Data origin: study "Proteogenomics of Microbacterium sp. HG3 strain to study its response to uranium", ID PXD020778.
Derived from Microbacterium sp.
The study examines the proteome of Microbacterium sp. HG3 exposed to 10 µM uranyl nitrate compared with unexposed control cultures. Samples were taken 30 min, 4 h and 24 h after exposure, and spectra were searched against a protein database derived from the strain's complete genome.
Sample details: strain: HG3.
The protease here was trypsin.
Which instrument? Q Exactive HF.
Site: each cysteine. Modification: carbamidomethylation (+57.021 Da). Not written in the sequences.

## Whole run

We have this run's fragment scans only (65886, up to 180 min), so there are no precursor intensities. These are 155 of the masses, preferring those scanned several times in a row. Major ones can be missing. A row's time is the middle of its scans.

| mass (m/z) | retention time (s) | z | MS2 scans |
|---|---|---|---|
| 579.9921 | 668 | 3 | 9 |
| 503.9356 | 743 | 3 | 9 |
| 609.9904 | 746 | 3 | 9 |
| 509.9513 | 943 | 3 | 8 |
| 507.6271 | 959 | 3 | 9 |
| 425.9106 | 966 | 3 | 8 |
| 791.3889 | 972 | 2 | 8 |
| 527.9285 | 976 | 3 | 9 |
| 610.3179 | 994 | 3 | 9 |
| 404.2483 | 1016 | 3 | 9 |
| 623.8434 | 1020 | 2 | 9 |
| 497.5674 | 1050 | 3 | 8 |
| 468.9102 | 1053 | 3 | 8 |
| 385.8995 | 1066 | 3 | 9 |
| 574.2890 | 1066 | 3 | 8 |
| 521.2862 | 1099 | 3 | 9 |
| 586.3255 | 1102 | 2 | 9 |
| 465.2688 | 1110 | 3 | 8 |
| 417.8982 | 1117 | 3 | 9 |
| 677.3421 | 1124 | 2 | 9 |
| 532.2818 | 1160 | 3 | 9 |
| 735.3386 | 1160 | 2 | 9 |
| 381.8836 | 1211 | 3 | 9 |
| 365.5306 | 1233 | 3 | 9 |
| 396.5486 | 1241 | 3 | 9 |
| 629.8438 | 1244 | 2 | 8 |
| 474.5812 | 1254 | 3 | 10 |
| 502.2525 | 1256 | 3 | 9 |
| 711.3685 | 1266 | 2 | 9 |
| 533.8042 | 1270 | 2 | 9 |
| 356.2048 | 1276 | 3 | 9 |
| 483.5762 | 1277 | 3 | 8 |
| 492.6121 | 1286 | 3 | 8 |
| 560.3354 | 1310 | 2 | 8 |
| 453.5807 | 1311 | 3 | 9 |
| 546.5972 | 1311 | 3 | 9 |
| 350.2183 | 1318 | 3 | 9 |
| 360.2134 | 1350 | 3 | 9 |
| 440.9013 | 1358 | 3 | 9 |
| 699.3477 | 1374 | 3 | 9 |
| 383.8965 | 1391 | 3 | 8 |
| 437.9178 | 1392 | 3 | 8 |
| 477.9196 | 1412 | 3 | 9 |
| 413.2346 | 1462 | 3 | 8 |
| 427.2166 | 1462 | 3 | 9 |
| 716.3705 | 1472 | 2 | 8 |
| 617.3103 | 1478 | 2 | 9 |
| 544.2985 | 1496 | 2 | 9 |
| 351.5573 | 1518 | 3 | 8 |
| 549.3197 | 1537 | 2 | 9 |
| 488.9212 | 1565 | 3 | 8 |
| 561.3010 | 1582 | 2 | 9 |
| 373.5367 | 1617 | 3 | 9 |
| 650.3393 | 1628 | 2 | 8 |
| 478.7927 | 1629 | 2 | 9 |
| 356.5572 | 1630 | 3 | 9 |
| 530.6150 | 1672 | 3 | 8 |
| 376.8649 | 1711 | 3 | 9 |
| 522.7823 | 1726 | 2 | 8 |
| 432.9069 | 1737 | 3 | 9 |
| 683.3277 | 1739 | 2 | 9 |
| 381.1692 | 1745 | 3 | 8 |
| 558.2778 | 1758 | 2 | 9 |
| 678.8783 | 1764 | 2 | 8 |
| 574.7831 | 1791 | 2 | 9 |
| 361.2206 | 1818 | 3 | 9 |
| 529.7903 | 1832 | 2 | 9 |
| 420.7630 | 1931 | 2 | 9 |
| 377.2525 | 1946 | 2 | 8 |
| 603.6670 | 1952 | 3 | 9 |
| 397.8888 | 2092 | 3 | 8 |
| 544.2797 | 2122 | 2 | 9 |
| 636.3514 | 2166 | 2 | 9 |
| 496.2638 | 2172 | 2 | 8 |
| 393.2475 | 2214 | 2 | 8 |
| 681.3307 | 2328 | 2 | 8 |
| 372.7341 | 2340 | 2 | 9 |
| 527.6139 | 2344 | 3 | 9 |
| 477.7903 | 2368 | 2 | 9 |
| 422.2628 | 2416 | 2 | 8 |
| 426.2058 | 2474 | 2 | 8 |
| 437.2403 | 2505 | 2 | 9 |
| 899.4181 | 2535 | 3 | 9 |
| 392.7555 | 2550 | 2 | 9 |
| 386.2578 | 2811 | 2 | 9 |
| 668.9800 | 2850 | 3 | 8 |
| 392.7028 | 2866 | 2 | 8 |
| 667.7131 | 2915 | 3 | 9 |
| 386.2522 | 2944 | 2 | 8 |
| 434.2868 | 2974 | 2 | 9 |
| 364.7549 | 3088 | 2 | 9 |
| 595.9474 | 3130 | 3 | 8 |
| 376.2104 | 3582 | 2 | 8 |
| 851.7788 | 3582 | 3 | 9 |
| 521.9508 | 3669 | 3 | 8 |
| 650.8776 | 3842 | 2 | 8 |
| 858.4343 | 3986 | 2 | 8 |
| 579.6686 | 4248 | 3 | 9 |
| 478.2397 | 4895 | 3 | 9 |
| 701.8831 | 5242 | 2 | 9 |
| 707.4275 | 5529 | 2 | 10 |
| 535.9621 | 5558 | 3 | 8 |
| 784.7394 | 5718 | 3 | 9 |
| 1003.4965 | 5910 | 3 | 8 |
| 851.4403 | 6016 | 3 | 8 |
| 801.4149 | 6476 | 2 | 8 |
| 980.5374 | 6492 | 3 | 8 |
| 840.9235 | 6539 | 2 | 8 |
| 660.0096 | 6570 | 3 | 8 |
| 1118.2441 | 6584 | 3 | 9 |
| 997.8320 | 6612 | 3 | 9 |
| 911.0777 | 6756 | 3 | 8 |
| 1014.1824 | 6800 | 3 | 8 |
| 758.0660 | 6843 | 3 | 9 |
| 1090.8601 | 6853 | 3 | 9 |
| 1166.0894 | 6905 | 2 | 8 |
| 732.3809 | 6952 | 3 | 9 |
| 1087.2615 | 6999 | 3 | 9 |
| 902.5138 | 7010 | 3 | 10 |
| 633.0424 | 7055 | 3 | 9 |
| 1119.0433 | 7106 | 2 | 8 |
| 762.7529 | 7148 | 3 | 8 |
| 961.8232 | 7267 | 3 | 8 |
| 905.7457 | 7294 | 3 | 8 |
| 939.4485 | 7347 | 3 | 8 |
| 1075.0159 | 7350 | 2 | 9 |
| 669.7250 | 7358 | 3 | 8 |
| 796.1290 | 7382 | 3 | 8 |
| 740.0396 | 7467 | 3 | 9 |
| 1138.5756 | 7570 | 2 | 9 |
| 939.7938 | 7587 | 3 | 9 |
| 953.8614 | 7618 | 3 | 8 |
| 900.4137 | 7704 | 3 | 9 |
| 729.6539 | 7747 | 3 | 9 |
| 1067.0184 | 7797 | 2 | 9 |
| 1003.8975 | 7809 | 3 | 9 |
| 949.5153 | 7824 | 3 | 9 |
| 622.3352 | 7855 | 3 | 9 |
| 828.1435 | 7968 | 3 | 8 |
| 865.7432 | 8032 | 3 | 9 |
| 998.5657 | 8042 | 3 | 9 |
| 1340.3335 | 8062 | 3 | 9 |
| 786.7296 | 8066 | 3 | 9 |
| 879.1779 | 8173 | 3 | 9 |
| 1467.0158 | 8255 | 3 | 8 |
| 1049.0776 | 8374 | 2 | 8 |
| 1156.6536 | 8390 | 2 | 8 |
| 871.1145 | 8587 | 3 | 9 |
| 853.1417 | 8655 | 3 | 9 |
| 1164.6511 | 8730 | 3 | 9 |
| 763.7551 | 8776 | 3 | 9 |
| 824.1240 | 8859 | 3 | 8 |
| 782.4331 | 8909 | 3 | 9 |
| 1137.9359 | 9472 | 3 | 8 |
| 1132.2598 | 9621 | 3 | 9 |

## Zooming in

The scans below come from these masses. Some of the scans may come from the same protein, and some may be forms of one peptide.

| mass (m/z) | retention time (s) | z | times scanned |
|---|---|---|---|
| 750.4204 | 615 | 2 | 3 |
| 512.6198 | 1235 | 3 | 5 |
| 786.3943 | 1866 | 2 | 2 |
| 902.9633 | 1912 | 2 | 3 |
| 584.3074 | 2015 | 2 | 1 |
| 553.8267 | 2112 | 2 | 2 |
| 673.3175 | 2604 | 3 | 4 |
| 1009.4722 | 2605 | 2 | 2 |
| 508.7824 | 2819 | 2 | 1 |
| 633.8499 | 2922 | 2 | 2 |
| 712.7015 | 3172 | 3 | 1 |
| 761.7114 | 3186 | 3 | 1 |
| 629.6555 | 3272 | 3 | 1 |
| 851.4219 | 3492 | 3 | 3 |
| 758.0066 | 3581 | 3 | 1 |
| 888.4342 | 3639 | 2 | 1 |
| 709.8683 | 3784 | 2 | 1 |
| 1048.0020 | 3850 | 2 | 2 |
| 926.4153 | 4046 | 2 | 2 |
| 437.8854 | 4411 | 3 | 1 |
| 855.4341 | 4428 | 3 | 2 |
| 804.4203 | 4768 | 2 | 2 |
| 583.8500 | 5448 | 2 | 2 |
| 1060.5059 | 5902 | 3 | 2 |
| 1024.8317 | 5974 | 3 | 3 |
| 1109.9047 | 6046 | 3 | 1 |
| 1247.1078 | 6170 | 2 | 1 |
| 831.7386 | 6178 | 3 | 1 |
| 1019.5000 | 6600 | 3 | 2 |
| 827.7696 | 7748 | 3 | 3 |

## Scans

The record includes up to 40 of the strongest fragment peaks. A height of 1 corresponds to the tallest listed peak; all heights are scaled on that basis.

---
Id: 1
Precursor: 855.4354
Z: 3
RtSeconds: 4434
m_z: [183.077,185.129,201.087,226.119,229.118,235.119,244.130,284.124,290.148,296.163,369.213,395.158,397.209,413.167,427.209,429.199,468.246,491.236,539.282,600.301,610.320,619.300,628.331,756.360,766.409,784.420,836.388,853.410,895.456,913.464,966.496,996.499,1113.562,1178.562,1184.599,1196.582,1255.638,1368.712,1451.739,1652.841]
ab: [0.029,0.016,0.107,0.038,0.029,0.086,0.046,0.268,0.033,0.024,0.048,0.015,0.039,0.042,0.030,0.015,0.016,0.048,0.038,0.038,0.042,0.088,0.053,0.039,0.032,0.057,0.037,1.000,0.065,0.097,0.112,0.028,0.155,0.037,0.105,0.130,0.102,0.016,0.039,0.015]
Interpretation: EALDKAGVEPADIAAFIPHQANMR
Confidence in the match: 0.99
Annotated peaks:
m/z 491.236: y4
m/z 619.300: y5
m/z 756.360: y6
m/z 853.410: y7
m/z 427.209: y7 2+
m/z 966.496: y8
m/z 1113.562: y9
m/z 1184.599: y10
m/z 1255.638: y11
m/z 1368.712: y12
m/z 201.087: b2
m/z 429.199: b4
m/z 628.331: b6
m/z 784.420: b8
m/z 913.464: b9
m/z 1196.582: b12
m/z 1451.739: b15
m/z 836.388: y7-NH3
m/z 183.077: b2-H2O
m/z 296.163: b3-H2O
m/z 539.282: b5-H2O
m/z 610.320: b6-H2O
m/z 766.409: b8-H2O
m/z 895.456: b9-H2O
m/z 1178.562: b12-H2O
m/z 185.129: internal AL
m/z 229.118: internal LD
m/z 235.119: internal PH
m/z 244.130: internal DK
m/z 284.124: internal PAD
m/z 290.148: internal AAF
m/z 397.209: internal VEPA
m/z 413.167: internal EPAD
m/z 468.246: internal PADIA

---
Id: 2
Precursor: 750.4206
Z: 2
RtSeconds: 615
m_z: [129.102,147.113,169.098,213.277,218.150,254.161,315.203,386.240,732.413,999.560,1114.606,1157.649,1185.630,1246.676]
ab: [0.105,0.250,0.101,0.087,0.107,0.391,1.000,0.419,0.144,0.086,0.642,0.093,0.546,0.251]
Interpretation: PRPAAPAAPVADAPAK
Confidence in the match: 0.90
Annotated peaks:
m/z 147.113: y1
m/z 218.150: y2
m/z 315.203: y3
m/z 386.240: y4
m/z 1246.676: y14
m/z 254.161: b2
m/z 732.413: b8
m/z 1114.606: b12
m/z 1185.630: b13
m/z 129.102: y1-H2O
m/z 1157.649: a13
m/z 169.098: internal PA

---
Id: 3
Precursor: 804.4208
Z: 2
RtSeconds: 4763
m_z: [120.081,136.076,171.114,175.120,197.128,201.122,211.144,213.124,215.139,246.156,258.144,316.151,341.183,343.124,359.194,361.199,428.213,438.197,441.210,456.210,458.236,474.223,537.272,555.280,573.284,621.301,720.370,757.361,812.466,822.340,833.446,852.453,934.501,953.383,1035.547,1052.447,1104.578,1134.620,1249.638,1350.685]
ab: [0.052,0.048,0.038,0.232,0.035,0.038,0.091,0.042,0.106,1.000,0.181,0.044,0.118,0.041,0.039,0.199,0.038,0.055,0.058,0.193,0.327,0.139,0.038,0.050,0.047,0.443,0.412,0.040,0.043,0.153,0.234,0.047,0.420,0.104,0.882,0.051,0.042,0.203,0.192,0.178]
Interpretation: SGLTDVTTLVYPDAR
Confidence in the match: 0.99
From: Lysophospholipase (NMQ05_15855, A0ACD4BC47, Microbacterium maritypicum)
Annotated peaks:
m/z 175.120: y1
m/z 246.156: y2
m/z 458.236: y4
m/z 621.301: y5
m/z 720.370: y6
m/z 833.446: y7
m/z 934.501: y8
m/z 1035.547: y9
m/z 1134.620: y10
m/z 1249.638: y11
m/z 1350.685: y12
m/z 258.144: b3
m/z 359.194: b4
m/z 474.223: b5
m/z 573.284: b6
m/z 441.210: y4-NH3
m/z 341.183: b4-H2O
m/z 456.210: b5-H2O
m/z 555.280: b6-H2O
m/z 757.361: b8-H2O
m/z 171.114: internal GL
m/z 197.128: internal LT-H2O
m/z 201.122: internal VT
m/z 215.139: internal LT
m/z 316.151: internal TDV
m/z 136.076: imm(Y)

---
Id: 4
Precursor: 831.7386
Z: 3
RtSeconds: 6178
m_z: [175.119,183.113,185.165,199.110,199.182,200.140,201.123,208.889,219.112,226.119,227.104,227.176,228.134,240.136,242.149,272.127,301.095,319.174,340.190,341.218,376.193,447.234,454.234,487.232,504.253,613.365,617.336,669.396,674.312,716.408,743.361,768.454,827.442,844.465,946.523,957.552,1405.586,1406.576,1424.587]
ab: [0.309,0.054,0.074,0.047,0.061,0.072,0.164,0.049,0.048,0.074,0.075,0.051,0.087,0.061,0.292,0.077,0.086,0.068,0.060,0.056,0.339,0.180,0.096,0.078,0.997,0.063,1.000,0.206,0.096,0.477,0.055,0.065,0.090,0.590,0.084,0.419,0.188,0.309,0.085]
Interpretation: ASVGDMLSNTECASIIQVIGAGSGR
Confidence in the match: 0.90
From: DNA topoisomerase (ATP-hydrolyzing) (MLI01_19720, A0A4Y4BAE8, Microbacterium maritypicum)
Annotated peaks:
m/z 175.119: y1
m/z 319.174: y3
m/z 376.193: y4
m/z 447.234: y5
m/z 504.253: y6
m/z 617.336: y7
m/z 716.408: y8
m/z 844.465: y9
m/z 957.552: y10
m/z 674.312: b7
m/z 487.232: y6-NH3
m/z 827.442: y9-NH3
m/z 240.136: b3-H2O
m/z 1405.586: b14-H2O
m/z 1406.576: b14-NH3
m/z 183.113: internal LS-H2O
m/z 199.182: internal II-CO
m/z 200.140: internal QV-CO
m/z 201.123: internal LS
m/z 227.176: internal II
m/z 228.134: internal QV
m/z 242.149: internal IQ
m/z 341.218: internal IQV

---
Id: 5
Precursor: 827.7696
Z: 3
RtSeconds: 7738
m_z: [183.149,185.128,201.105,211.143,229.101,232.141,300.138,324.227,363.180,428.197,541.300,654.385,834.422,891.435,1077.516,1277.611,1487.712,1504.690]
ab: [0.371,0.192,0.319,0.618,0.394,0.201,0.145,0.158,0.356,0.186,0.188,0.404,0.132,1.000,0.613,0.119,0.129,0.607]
Interpretation: LALADGIPLIPMAQWGTQEIMGR
Confidence in the match: 0.90
Annotated peaks:
m/z 232.141: y2
m/z 363.180: y3
m/z 834.422: y7
m/z 891.435: y8
m/z 1077.516: y9
m/z 1504.690: y13
m/z 185.128: b2
m/z 541.300: b6
m/z 654.385: b7
m/z 183.149: internal IP-CO
m/z 201.105: internal PM-CO
m/z 211.143: internal IP
m/z 229.101: internal PM
m/z 300.138: internal PMA
m/z 324.227: internal IPL
m/z 428.197: internal PMAQ

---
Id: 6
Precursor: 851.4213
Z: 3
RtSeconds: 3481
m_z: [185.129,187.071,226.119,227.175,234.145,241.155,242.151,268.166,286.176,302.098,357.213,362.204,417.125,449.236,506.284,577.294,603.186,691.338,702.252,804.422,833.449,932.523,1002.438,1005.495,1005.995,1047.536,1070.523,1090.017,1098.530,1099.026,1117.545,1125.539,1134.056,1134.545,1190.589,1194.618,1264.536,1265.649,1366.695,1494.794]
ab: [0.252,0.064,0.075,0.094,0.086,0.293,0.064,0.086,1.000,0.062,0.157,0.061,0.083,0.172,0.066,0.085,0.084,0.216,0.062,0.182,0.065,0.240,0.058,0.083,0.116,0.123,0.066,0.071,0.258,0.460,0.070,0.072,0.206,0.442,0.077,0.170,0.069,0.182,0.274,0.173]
Interpretation: TALAGEDDDAVKTAFDKLNQSQSK
Confidence in the match: 0.99
Annotated peaks:
m/z 234.145: y2
m/z 362.204: y3
m/z 449.236: y4
m/z 577.294: y5
m/z 691.338: y6
m/z 804.422: y7
m/z 932.523: y8
m/z 1047.536: y9
m/z 1194.618: y10
m/z 1265.649: y11
m/z 1366.695: y12
m/z 1494.794: y13
m/z 1005.495: y18 2+
m/z 1098.530: y20 2+
m/z 1134.056: y21 2+
m/z 1190.589: y22 2+
m/z 286.176: b3
m/z 357.213: b4
m/z 1090.017: y20-NH3 2+
m/z 1125.539: y21-NH3 2+
m/z 268.166: b3-H2O
m/z 185.129: internal AL
m/z 187.071: internal GE
m/z 242.151: internal LAG
m/z 302.098: internal GED
m/z 417.125: internal GEDD
m/z 1005.995: y18 2+ iso1
m/z 1099.026: y20 2+ iso1

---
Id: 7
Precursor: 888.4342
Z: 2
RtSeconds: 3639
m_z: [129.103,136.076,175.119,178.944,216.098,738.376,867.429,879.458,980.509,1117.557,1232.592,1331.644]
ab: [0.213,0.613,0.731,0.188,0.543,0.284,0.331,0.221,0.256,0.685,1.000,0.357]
Interpretation: NTTQVDHLESFLSER
Confidence in the match: 0.99
Annotated peaks:
m/z 175.119: y1
m/z 738.376: y6
m/z 867.429: y7
m/z 980.509: y8
m/z 1117.557: y9
m/z 1232.592: y10
m/z 1331.644: y11
m/z 216.098: b2

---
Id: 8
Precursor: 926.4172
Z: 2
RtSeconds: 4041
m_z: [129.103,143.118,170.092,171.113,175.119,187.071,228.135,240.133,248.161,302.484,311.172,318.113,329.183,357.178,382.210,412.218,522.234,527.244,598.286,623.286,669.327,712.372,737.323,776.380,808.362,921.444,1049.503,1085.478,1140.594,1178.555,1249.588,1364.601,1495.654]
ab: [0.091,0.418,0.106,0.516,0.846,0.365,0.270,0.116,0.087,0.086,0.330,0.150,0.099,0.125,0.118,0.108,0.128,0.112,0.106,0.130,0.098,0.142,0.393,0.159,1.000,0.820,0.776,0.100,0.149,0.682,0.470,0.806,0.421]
Interpretation: GLGEMDAEQLANTTMDR
Confidence in the match: 0.99
From: DNA topoisomerase (ATP-hydrolyzing) (MLI01_19720, A0A4Y4BAE8, Microbacterium maritypicum)
Annotated peaks:
m/z 175.119: y1
m/z 522.234: y4
m/z 623.286: y5
m/z 737.323: y6
m/z 808.362: y7
m/z 921.444: y8
m/z 1049.503: y9
m/z 1178.555: y10
m/z 1249.588: y11
m/z 1364.601: y12
m/z 1495.654: y13
m/z 171.113: b2
m/z 228.135: b3
m/z 357.178: b4
m/z 143.118: a2
m/z 329.183: a4
m/z 187.071: internal GE
m/z 318.113: internal GEM

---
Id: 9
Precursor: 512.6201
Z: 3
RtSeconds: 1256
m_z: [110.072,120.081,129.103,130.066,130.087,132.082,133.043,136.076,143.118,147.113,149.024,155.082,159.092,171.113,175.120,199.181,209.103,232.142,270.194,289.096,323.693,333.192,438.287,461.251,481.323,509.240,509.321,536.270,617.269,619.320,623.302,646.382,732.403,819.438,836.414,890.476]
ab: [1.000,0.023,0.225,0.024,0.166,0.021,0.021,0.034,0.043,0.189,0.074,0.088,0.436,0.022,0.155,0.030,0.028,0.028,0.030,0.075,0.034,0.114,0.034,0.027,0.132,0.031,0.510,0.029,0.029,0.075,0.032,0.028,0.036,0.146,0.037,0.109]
Interpretation: RIPAAHASLSAGAWK
Confidence in the match: 0.50
Also possible: RIPAAHASLASGAWK, probability 0.35
The evidence is split between these peptides.
From: Phosphoglycerate dehydrogenase (serA, A0ACD4B1K4, Microbacterium maritypicum), if the peptide is right
Annotated peaks (first sequence):
m/z 147.113: y1
m/z 333.192: y2
m/z 461.251: y4
m/z 619.320: y6
m/z 732.403: y7
m/z 819.438: y8
m/z 890.476: y9
m/z 270.194: b2
m/z 438.287: b4
m/z 509.321: b5
m/z 646.382: b6
m/z 323.693: b6 2+
m/z 129.103: y1-H2O
m/z 130.087: y1-NH3
m/z 175.120: b3-H2O 2+
m/z 481.323: a5
m/z 209.103: internal AH
m/z 110.072: imm(H)
m/z 159.092: imm(W)

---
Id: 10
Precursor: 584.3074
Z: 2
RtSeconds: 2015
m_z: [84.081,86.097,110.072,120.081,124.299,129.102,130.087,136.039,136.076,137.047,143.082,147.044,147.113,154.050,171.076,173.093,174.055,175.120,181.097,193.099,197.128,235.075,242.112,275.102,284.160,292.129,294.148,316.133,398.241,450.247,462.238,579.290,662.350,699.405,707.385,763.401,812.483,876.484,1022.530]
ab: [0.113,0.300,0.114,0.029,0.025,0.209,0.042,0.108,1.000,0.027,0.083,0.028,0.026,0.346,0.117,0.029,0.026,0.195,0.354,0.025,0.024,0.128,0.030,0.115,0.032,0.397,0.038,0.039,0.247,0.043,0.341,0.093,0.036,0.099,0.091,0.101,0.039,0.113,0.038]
Interpretation: YQITSIPAM[Oxidation]K
Confidence in the match: 0.99
From: Thioredoxin (trxA, A0ACD4B5X6, Microbacterium maritypicum)
Annotated peaks:
m/z 147.113: y1
m/z 294.148: y2
m/z 462.238: y4
m/z 662.350: y6
m/z 763.401: y7
m/z 876.484: y8
m/z 292.129: b2
m/z 129.102: y1-H2O
m/z 130.087: y1-NH3
m/z 398.241: y4-CH4SO
m/z 699.405: y7-CH4SO
m/z 812.483: y8-CH4SO
m/z 275.102: b2-NH3
m/z 316.133: internal PAM[Oxidation]
m/z 84.081: imm(K-NH3)
m/z 86.097: imm(L/I)
m/z 136.076: imm(Y)
Apparently also in the isolation window: SM[Oxidation]ATTGYSDLKEFQR/3 at m/z 583.94, with y1 175.120, b2 235.075, y3 450.247, y4 579.290, y5 707.385, y8 1022.530

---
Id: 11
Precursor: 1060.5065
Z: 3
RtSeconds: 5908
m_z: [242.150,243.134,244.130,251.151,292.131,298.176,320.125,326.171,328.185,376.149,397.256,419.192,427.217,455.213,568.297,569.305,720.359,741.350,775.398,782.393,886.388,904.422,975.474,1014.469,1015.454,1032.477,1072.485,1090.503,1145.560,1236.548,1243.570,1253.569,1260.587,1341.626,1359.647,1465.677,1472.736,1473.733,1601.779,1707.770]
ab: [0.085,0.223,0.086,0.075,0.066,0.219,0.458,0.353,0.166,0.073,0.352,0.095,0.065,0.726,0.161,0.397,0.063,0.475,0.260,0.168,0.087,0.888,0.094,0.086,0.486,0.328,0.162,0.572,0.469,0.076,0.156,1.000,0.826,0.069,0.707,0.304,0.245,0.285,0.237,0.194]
Interpretation: DGFVDKIEADYPDIEIVDIQYGDGDHLK
Confidence in the match: 0.99
Annotated peaks:
m/z 397.256: y3
m/z 569.305: y5
m/z 741.350: y7
m/z 904.422: y8
m/z 1032.477: y9
m/z 1145.560: y10
m/z 1260.587: y11
m/z 1359.647: y12
m/z 1472.736: y13
m/z 1601.779: y14
m/z 320.125: b3
m/z 419.192: b4
m/z 775.398: b7
m/z 975.474: b9
m/z 1090.503: b10
m/z 1253.569: b11
m/z 1707.770: b15
m/z 1014.469: y9-H2O
m/z 1015.454: y9-NH3
m/z 1243.570: y11-NH3
m/z 1072.485: b10-H2O
m/z 1236.548: b11-NH3
m/z 292.131: a3
m/z 242.150: internal IQ
m/z 243.134: internal IE
m/z 244.130: internal DK
m/z 251.151: internal HL
m/z 326.171: internal PDI
m/z 328.185: internal IVD
m/z 376.149: internal DYP
m/z 455.213: internal PDIE
m/z 568.297: internal PDIEI
m/z 1473.733: y13 iso1

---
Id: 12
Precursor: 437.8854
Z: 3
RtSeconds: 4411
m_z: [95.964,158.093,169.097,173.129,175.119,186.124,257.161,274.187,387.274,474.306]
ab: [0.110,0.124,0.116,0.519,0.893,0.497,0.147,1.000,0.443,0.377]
Interpretation: no confident match

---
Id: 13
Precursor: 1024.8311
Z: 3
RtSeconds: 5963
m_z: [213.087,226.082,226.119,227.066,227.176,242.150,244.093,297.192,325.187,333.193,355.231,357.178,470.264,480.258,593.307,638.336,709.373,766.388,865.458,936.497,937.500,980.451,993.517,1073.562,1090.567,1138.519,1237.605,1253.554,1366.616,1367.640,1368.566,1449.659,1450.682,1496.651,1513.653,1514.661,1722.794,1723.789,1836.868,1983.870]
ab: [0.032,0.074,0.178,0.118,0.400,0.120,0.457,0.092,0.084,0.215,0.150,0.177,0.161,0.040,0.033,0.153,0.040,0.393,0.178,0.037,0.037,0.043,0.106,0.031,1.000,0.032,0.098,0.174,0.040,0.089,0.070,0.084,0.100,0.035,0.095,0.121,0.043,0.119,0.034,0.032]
Interpretation: ILQDPDTTFRFDASDLM[Oxidation]PGAVGAGTFWK
Confidence in the match: 0.99
Annotated peaks:
m/z 333.193: y2
m/z 480.258: y3
m/z 638.336: y5
m/z 709.373: y6
m/z 766.388: y7
m/z 865.458: y8
m/z 936.497: y9
m/z 993.517: y10
m/z 1090.567: y11
m/z 1237.605: y12
m/z 227.176: b2
m/z 355.231: b3
m/z 470.264: b4
m/z 1722.794: b15
m/z 213.087: internal DP
m/z 226.119: internal PGA
m/z 242.150: internal LQ
m/z 244.093: internal QD
m/z 325.187: internal PGAV
m/z 357.178: internal LQD
m/z 937.500: y9 iso1

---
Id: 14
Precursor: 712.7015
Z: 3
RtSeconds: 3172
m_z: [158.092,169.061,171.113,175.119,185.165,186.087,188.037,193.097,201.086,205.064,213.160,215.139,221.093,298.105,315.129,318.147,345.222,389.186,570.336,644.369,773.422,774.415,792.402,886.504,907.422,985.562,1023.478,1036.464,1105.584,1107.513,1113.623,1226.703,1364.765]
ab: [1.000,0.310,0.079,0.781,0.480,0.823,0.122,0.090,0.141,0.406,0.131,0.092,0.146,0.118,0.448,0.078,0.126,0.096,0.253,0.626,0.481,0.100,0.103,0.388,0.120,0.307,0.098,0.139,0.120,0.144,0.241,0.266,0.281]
Interpretation: NAEYSAHHLQVLEGLEAVR
Confidence in the match: 0.99
From: DNA topoisomerase (ATP-hydrolyzing) (MLI01_19720, A0A4Y4BAE8, Microbacterium maritypicum)
Annotated peaks:
m/z 175.119: y1
m/z 345.222: y3
m/z 644.369: y6
m/z 773.422: y7
m/z 886.504: y8
m/z 985.562: y9
m/z 1113.623: y10
m/z 1226.703: y11
m/z 186.087: b2
m/z 315.129: b3
m/z 1023.478: b9
m/z 169.061: b2-NH3
m/z 298.105: b3-NH3
m/z 158.092: a2
m/z 171.113: internal GL
m/z 185.165: internal VL-CO
m/z 201.086: internal AE
m/z 213.160: internal VL

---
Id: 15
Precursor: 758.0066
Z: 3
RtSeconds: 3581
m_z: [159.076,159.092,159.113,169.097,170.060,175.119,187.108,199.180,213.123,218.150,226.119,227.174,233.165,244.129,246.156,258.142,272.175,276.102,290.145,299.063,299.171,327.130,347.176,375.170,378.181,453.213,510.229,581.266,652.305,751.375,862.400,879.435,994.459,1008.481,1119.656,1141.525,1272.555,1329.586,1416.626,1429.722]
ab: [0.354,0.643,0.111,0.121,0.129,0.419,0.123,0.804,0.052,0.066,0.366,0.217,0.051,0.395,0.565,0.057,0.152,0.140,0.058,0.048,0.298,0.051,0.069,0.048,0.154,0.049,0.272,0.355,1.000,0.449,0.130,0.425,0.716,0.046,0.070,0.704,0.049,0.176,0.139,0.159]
Interpretation: none found
Seems to contain ions of: VSGMFDQVAAGYDR/2 at m/z 758.34, with y1 175.119, b2 187.108, b3 244.129, y2 290.145, b4 375.170, y3 453.213, y4 510.229, y5 581.266, y6 652.305, y7 751.375, y8 879.435, y9 994.459, y10 1141.525, y12 1329.586, y13 1416.626

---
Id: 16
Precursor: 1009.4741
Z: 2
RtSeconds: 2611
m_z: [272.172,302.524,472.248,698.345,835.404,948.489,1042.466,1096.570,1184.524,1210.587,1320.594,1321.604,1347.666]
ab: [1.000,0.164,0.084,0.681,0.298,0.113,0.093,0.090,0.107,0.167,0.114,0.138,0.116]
Interpretation: DGLAADEHNFLHPEAEPR
Confidence in the match: 0.90
Annotated peaks:
m/z 272.172: y2
m/z 472.248: y4
m/z 698.345: y6
m/z 835.404: y7
m/z 948.489: y8
m/z 1320.594: b12
m/z 1321.604: b12 iso1

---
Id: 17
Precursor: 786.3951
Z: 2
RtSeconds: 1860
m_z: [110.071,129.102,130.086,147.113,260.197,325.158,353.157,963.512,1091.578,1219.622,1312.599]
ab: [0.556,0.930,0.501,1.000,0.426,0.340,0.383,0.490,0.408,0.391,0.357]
Interpretation: GGTHQQGFEQELLK
Confidence in the match: 0.90
From: DNA topoisomerase (ATP-hydrolyzing) (MLI01_19720, A0A4Y4BAE8, Microbacterium maritypicum)
Annotated peaks:
m/z 147.113: y1
m/z 260.197: y2
m/z 963.512: y8
m/z 1091.578: y9
m/z 1219.622: y10
m/z 353.157: b4
m/z 1312.599: b12
m/z 129.102: y1-H2O
m/z 130.086: y1-NH3
m/z 110.071: imm(H)

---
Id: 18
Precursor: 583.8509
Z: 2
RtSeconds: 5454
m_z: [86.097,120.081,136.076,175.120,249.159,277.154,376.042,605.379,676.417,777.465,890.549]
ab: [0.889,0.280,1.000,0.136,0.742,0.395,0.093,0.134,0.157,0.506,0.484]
Interpretation: YLLTAALVFR
Confidence in the match: 0.99
Annotated peaks:
m/z 175.120: y1
m/z 605.379: y5
m/z 676.417: y6
m/z 777.465: y7
m/z 890.549: y8
m/z 277.154: b2
m/z 249.159: a2
m/z 86.097: imm(L/I)
m/z 120.081: imm(F)
m/z 136.076: imm(Y)

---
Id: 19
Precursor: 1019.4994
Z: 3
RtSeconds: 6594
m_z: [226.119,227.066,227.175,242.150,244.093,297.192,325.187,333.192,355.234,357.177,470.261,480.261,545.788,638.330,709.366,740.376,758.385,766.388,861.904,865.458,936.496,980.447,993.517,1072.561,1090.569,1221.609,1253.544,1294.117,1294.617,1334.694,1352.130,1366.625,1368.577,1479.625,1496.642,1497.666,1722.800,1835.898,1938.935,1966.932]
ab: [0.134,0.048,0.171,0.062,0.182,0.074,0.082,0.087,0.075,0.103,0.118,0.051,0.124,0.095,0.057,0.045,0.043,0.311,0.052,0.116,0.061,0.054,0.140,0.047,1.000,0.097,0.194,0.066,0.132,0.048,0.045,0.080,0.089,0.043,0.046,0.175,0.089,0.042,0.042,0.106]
Against scan 13, this peptide measures about 16.00 Da lighter. Shared peaks include that scan's y3, y5, y6, y7, y8, y9, y10 and y11. Shifted by that mass: that scan's y12 to 1221.609.
Interpretation: ILQDPDTTFRFDASDLMPGAVGAGTFWK
Confidence in the match: 0.98
Annotated peaks:
m/z 333.192: y2
m/z 480.261: y3
m/z 638.330: y5
m/z 709.366: y6
m/z 766.388: y7
m/z 865.458: y8
m/z 936.496: y9
m/z 993.517: y10
m/z 1090.569: y11
m/z 545.788: y11 2+
m/z 1221.609: y12
m/z 1294.117: y24 2+
m/z 227.175: b2
m/z 355.234: b3
m/z 470.261: b4
m/z 1722.800: b15
m/z 861.904: b15 2+
m/z 1966.932: b17
m/z 1072.561: y11-H2O
m/z 1938.935: a17
m/z 226.119: internal PGA
m/z 242.150: internal LQ
m/z 244.093: internal QD
m/z 325.187: internal PGAV
m/z 357.177: internal LQD
m/z 1294.617: y24 2+ iso1

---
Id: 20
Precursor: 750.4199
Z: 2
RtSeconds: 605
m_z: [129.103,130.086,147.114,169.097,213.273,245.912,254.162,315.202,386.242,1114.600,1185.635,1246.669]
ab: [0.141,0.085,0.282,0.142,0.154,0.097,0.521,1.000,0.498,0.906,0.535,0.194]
The same precursor as scan 2 and at about the same time. The peaks in common include scan 2's b2, b12, b13, y1, y3, y4 and y14.
Interpretation: PRPAAPAAPVADAPAK
Confidence in the match: 0.90
Annotated peaks:
m/z 147.114: y1
m/z 315.202: y3
m/z 386.242: y4
m/z 1246.669: y14
m/z 254.162: b2
m/z 1114.600: b12
m/z 1185.635: b13
m/z 129.103: y1-H2O
m/z 130.086: y1-NH3
m/z 169.097: internal PA

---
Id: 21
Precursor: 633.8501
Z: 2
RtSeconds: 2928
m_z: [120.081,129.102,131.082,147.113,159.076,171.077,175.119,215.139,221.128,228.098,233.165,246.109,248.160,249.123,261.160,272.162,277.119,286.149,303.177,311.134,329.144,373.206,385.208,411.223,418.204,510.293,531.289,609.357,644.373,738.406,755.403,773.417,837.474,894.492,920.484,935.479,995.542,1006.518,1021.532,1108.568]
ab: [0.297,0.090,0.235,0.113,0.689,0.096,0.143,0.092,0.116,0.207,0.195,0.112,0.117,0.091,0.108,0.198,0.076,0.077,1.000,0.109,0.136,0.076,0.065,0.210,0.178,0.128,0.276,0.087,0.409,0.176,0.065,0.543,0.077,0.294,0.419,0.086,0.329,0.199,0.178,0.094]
Interpretation: TGLTGVEVVYTK
Confidence in the match: 0.99
From: DNA topoisomerase (ATP-hydrolyzing) (MLI01_19720, A0A4Y4BAE8, Microbacterium maritypicum)
Annotated peaks:
m/z 147.113: y1
m/z 248.160: y2
m/z 411.223: y3
m/z 510.293: y4
m/z 609.357: y5
m/z 738.406: y6
m/z 837.474: y7
m/z 894.492: y8
m/z 995.542: y9
m/z 159.076: b2
m/z 272.162: b3
m/z 373.206: b4
m/z 129.102: y1-H2O
m/z 131.082: a2
m/z 385.208: internal GVEV
Apparently also in the isolation window: TGSTFEIIDQR/2 at m/z 633.82, with y1 175.119, b3 246.109, y2 303.177, y3 418.204, y4 531.289, y5 644.373, y6 773.417, y7 920.484, y8 1021.532, y9 1108.568

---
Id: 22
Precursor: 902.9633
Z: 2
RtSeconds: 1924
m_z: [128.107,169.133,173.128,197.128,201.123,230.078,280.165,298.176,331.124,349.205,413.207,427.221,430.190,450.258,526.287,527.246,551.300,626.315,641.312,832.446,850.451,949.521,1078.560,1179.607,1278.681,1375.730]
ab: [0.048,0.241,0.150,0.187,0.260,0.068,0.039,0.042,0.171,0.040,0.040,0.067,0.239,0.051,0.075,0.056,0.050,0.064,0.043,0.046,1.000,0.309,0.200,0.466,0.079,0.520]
Interpretation: VTNDPVTEVPTTTTTTK
Confidence in the match: 0.99
Annotated peaks:
m/z 349.205: y3
m/z 450.258: y4
m/z 551.300: y5
m/z 850.451: y8
m/z 949.521: y9
m/z 1078.560: y10
m/z 1179.607: y11
m/z 1278.681: y12
m/z 1375.730: y13
m/z 201.123: b2
m/z 430.190: b4
m/z 527.246: b5
m/z 626.315: b6
m/z 832.446: y8-H2O
m/z 173.128: a2
m/z 169.133: internal PV-CO
m/z 197.128: internal PV
m/z 230.078: internal ND
m/z 280.165: internal PVT-H2O
m/z 298.176: internal PVT
m/z 331.124: internal TND
m/z 427.221: internal PVTE
m/z 526.287: internal PVTEV

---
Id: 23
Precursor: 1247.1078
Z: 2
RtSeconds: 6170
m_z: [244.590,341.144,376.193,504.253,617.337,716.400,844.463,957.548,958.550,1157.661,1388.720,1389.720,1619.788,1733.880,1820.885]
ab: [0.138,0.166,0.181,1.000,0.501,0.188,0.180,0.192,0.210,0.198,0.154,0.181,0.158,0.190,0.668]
The same neutral mass as scan 4, in a different charge state and at about the same time. Shared peaks include scan 4's y4, y6, y7, y8, y9 and y10.
Interpretation: ASVGDMLSNTECASIIQVIGAGSGR
Confidence in the match: 0.90
From: DNA topoisomerase (ATP-hydrolyzing) (MLI01_19720, A0A4Y4BAE8, Microbacterium maritypicum)
Annotated peaks:
m/z 376.193: y4
m/z 504.253: y6
m/z 617.337: y7
m/z 716.400: y8
m/z 844.463: y9
m/z 957.548: y10
m/z 1157.661: y12
m/z 1388.720: y14
m/z 958.550: y10 iso1
m/z 1389.720: y14 iso1

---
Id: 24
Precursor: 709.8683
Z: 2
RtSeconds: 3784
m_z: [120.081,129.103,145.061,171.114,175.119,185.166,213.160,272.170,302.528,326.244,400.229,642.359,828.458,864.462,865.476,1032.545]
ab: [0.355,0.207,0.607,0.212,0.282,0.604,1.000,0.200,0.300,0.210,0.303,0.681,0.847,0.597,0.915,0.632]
Interpretation: LGSEGFSVLEGAPR
Confidence in the match: 0.99
From: Carboxylesterase/lipase family protein (F6W70_09585, A0AAD3XA79, Microbacterium maritypicum)
Annotated peaks:
m/z 175.119: y1
m/z 272.170: y2
m/z 400.229: y4
m/z 642.359: y6
m/z 828.458: y8
m/z 1032.545: y10
m/z 171.114: b2
m/z 145.061: internal GS
m/z 185.166: internal VL-CO
m/z 213.160: internal VL
m/z 120.081: imm(F)

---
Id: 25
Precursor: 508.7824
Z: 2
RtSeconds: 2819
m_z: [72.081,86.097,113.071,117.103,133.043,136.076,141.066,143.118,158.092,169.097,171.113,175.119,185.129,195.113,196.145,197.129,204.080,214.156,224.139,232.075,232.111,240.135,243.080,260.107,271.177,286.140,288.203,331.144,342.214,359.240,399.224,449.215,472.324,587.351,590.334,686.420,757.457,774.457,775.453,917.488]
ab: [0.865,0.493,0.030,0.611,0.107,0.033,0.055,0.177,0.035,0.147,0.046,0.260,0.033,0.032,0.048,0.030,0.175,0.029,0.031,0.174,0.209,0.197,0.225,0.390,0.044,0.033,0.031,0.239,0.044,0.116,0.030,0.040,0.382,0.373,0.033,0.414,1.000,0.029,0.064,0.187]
Interpretation: VCAVDIALR
Confidence in the match: 0.99
From: DNA topoisomerase (ATP-hydrolyzing) (MLI01_19720, A0A4Y4BAE8, Microbacterium maritypicum)
Annotated peaks:
m/z 175.119: y1
m/z 288.203: y2
m/z 359.240: y3
m/z 472.324: y4
m/z 587.351: y5
m/z 686.420: y6
m/z 757.457: y7
m/z 917.488: y8
m/z 260.107: b2
m/z 331.144: b3
m/z 158.092: y1-NH3
m/z 271.177: y2-NH3
m/z 342.214: y3-NH3
m/z 232.111: a2
m/z 143.118: internal AV-CO
m/z 171.113: internal AV
m/z 185.129: internal IA
m/z 204.080: internal CA-CO
m/z 232.075: internal CA
m/z 286.140: internal AVD
m/z 399.224: internal AVDI
m/z 72.081: imm(V)
m/z 86.097: imm(L/I)
m/z 133.043: imm(C(cam))

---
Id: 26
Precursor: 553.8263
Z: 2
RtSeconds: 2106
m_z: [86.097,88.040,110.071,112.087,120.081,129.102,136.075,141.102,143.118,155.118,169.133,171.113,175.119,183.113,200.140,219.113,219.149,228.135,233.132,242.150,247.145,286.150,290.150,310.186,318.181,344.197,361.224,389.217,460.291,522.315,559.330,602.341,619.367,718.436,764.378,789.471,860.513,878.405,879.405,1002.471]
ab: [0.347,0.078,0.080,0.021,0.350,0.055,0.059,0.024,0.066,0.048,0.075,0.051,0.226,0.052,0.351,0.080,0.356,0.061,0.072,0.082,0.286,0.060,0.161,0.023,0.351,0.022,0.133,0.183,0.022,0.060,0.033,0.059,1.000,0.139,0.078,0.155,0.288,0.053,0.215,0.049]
Interpretation: VFAAVPPLHR
Confidence in the match: 0.99
From: DNA topoisomerase (ATP-hydrolyzing) (MLI01_19720, A0A4Y4BAE8, Microbacterium maritypicum)
Annotated peaks:
m/z 175.119: y1
m/z 522.315: y4
m/z 619.367: y5
m/z 310.186: y5 2+
m/z 718.436: y6
m/z 789.471: y7
m/z 860.513: y8
m/z 247.145: b2
m/z 318.181: b3
m/z 389.217: b4
m/z 602.341: y5-NH3
m/z 219.149: a2
m/z 361.224: a4
m/z 143.118: internal AV-CO
m/z 171.113: internal AV
m/z 219.113: internal FA
m/z 242.150: internal AAV
m/z 290.150: internal FAA
m/z 86.097: imm(L/I)
m/z 110.071: imm(H)
m/z 112.087: imm(R-NH3)
m/z 120.081: imm(F)

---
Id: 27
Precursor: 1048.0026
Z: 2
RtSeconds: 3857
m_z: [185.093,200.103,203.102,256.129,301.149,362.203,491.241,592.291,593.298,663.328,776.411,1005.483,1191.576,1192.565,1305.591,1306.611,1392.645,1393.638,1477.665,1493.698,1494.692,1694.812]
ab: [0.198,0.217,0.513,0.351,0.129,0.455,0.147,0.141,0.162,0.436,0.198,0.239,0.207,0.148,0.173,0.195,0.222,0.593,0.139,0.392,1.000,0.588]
Interpretation: TTAQSLTSNWNDLATESGAK
Confidence in the match: 0.99
Annotated peaks:
m/z 362.203: y4
m/z 491.241: y5
m/z 592.291: y6
m/z 663.328: y7
m/z 776.411: y8
m/z 1005.483: y10
m/z 1191.576: y11
m/z 1305.591: y12
m/z 1392.645: y13
m/z 1493.698: y14
m/z 203.102: b2
m/z 185.093: b2-H2O
m/z 256.129: b3-H2O
m/z 200.103: internal AQ
m/z 301.149: internal TAQ

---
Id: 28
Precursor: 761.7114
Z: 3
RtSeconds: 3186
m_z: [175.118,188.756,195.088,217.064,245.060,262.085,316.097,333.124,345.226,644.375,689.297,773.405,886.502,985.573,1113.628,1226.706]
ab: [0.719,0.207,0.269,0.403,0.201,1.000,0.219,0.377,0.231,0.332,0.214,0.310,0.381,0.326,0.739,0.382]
Against scan 14, this peptide measures about 147.03 Da heavier. Recurring here: scan 14's y1, y3, y6, y7, y8, y9, y10 and y11. Moved by the same mass: scan 14's b2 to 333.124 (b3 here).
Interpretation: M[Oxidation]NAEYSAHHLQVLEGLEAVR
Confidence in the match: 0.99
From: DNA topoisomerase (ATP-hydrolyzing) (MLI01_19720, A0A4Y4BAE8, Microbacterium maritypicum)
Annotated peaks:
m/z 175.118: y1
m/z 345.226: y3
m/z 644.375: y6
m/z 773.405: y7
m/z 886.502: y8
m/z 985.573: y9
m/z 1113.628: y10
m/z 1226.706: y11
m/z 262.085: b2
m/z 333.124: b3
m/z 245.060: b2-NH3
m/z 316.097: b3-NH3

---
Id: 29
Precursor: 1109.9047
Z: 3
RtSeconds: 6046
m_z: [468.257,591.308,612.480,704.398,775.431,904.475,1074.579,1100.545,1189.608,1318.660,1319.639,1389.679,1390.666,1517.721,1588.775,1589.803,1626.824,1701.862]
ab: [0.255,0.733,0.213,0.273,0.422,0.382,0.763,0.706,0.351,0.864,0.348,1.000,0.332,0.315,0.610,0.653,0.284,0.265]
Interpretation: SALSHFVSRDPEISVIAQAEDGLEAISTVER isolated at M+1
Confidence in the match: 0.90
Annotated peaks:
m/z 591.308: y5
m/z 704.398: y6
m/z 775.431: y7
m/z 904.475: y8
m/z 1074.579: y10
m/z 1189.608: y11
m/z 1318.660: y12
m/z 1389.679: y13
m/z 1517.721: y14
m/z 1588.775: y15
m/z 1701.862: y16
m/z 1100.545: b10

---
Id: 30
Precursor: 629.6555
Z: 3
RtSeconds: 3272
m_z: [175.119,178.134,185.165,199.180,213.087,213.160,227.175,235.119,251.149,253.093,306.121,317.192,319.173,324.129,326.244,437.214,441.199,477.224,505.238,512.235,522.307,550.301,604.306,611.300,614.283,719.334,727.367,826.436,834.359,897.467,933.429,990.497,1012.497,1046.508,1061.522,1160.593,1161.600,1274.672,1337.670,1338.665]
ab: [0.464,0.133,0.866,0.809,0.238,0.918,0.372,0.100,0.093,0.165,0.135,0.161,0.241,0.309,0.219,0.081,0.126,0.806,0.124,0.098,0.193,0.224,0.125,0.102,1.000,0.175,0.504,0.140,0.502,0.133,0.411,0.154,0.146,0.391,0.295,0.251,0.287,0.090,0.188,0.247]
Interpretation: LLADHPDIDAVIHCAAR
Confidence in the match: 0.90
Also possible: VLAEHPDIDAVIHCAAR, probability 0.05
The evidence is split between these peptides.
Annotated peaks (first sequence):
m/z 175.119: y1
m/z 317.192: y3
m/z 477.224: y4
m/z 614.283: y5
m/z 727.367: y6
m/z 826.436: y7
m/z 897.467: y8
m/z 1012.497: y9
m/z 1337.670: y12
m/z 227.175: b2
m/z 550.301: b5
m/z 990.497: b9
m/z 1061.522: b10
m/z 1160.593: b11
m/z 199.180: a2
m/z 522.307: a5
m/z 213.087: internal PD
m/z 235.119: internal HP
m/z 251.149: internal IH
m/z 253.093: internal DH
m/z 324.129: internal ADH
m/z 437.214: internal LADH
m/z 441.199: internal PDID
m/z 512.235: internal PDIDA
m/z 611.300: internal PDIDAV
m/z 1161.600: b11 iso1
m/z 1338.665: y12 iso1
Apparently also in the isolation window: VLLVDDVADSGR/2 at m/z 629.83, with b2 213.160, y3 319.173, b3 326.244, y5 505.238, y6 604.306, y7 719.334, y8 834.359, y9 933.429, y10 1046.508

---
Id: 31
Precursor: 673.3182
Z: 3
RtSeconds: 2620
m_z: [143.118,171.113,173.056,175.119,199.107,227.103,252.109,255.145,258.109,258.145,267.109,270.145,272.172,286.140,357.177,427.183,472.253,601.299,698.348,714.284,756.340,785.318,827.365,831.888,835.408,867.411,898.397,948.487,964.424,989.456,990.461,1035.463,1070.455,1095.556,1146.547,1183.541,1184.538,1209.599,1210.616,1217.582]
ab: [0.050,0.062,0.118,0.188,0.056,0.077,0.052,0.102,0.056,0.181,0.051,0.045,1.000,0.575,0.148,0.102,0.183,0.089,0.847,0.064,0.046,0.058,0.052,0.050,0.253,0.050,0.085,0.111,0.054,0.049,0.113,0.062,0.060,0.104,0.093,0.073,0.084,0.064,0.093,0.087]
The same neutral mass as scan 16, in a different charge state and at about the same time. The peaks in common include scan 16's y2, y4, y6, y7 and y8.
Interpretation: DGLAADEHNFLHPEAEPR
Confidence in the match: 0.99
Annotated peaks:
m/z 175.119: y1
m/z 272.172: y2
m/z 472.253: y4
m/z 601.299: y5
m/z 698.348: y6
m/z 835.408: y7
m/z 948.487: y8
m/z 1095.556: y9
m/z 1209.599: y10
m/z 173.056: b2
m/z 286.140: b3
m/z 357.177: b4
m/z 1070.455: b10
m/z 1183.541: b11
m/z 255.145: y2-NH3
m/z 258.145: a3
m/z 143.118: internal GL-CO
m/z 171.113: internal GL
m/z 199.107: internal PE-CO
m/z 227.103: internal PE
m/z 252.109: internal HN
m/z 258.109: internal AAD
m/z 267.109: internal EH
m/z 427.183: internal PEAE
m/z 1184.538: b11 iso1

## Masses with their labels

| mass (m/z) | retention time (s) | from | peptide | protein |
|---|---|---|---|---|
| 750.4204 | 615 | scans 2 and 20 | PRPAAPAAPVADAPAK | - |
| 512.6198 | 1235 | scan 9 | RIPAAHASLSAGAWK (uncertain) | serA, if the peptide is right |
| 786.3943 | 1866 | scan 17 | GGTHQQGFEQELLK | DNA topoisomerase (ATP-hydrolyzing) (A0A4Y4BAE8) |
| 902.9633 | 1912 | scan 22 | VTNDPVTEVPTTTTTTK | - |
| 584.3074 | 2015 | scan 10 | YQITSIPAM[Oxidation]K | trxA |
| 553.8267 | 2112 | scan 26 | VFAAVPPLHR | DNA topoisomerase (ATP-hydrolyzing) (A0A4Y4BAE8) |
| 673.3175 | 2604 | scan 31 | DGLAADEHNFLHPEAEPR | - |
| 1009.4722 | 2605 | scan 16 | DGLAADEHNFLHPEAEPR | - |
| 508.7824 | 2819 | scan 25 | VCAVDIALR | DNA topoisomerase (ATP-hydrolyzing) (A0A4Y4BAE8) |
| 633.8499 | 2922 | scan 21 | TGLTGVEVVYTK | DNA topoisomerase (ATP-hydrolyzing) (A0A4Y4BAE8) |
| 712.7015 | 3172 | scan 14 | NAEYSAHHLQVLEGLEAVR | DNA topoisomerase (ATP-hydrolyzing) (A0A4Y4BAE8) |
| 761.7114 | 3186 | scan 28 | M[Oxidation]NAEYSAHHLQVLEGLEAVR | DNA topoisomerase (ATP-hydrolyzing) (A0A4Y4BAE8) |
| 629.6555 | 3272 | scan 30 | LLADHPDIDAVIHCAAR | - |
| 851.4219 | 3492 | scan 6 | TALAGEDDDAVKTAFDKLNQSQSK | - |
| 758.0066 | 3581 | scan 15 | not assigned | - |
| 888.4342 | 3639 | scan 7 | NTTQVDHLESFLSER | - |
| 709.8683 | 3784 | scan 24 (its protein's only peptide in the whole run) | LGSEGFSVLEGAPR | Carboxylesterase/lipase family protein (A0AAD3XA79) (rests on one peptide) |
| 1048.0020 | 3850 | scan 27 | TTAQSLTSNWNDLATESGAK | - |
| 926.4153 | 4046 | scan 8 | GLGEMDAEQLANTTMDR | DNA topoisomerase (ATP-hydrolyzing) (A0A4Y4BAE8) |
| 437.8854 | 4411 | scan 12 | not assigned | - |
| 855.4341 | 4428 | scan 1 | EALDKAGVEPADIAAFIPHQANMR | - |
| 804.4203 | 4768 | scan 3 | SGLTDVTTLVYPDAR | Lysophospholipase (A0ACD4BC47) |
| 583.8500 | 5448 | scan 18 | YLLTAALVFR | - |
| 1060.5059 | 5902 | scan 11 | DGFVDKIEADYPDIEIVDIQYGDGDHLK | - |
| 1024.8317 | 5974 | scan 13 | ILQDPDTTFRFDASDLM[Oxidation]PGAVGAGTFWK | - |
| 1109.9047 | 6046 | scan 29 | SALSHFVSRDPEISVIAQAEDGLEAISTVER isolated at M+1 | - |
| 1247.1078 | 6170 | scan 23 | ASVGDMLSNTECASIIQVIGAGSGR | DNA topoisomerase (ATP-hydrolyzing) (A0A4Y4BAE8) |
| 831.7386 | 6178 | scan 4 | ASVGDMLSNTECASIIQVIGAGSGR | DNA topoisomerase (ATP-hydrolyzing) (A0A4Y4BAE8) |
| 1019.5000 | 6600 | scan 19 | ILQDPDTTFRFDASDLMPGAVGAGTFWK | - |
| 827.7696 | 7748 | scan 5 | LALADGIPLIPMAQWGTQEIMGR | - |

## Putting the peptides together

- Scans 4, 8, 14, 17, 21, 23, 25, 26 and 28: 8 peptides of DNA topoisomerase (ATP-hydrolyzing) (MLI01_19720, A0A4Y4BAE8, Microbacterium maritypicum). These scans cover residues 1-20, 85-96, 305-313, 334-347, 517-541, 587-596 and 641-657 of its 706 residues.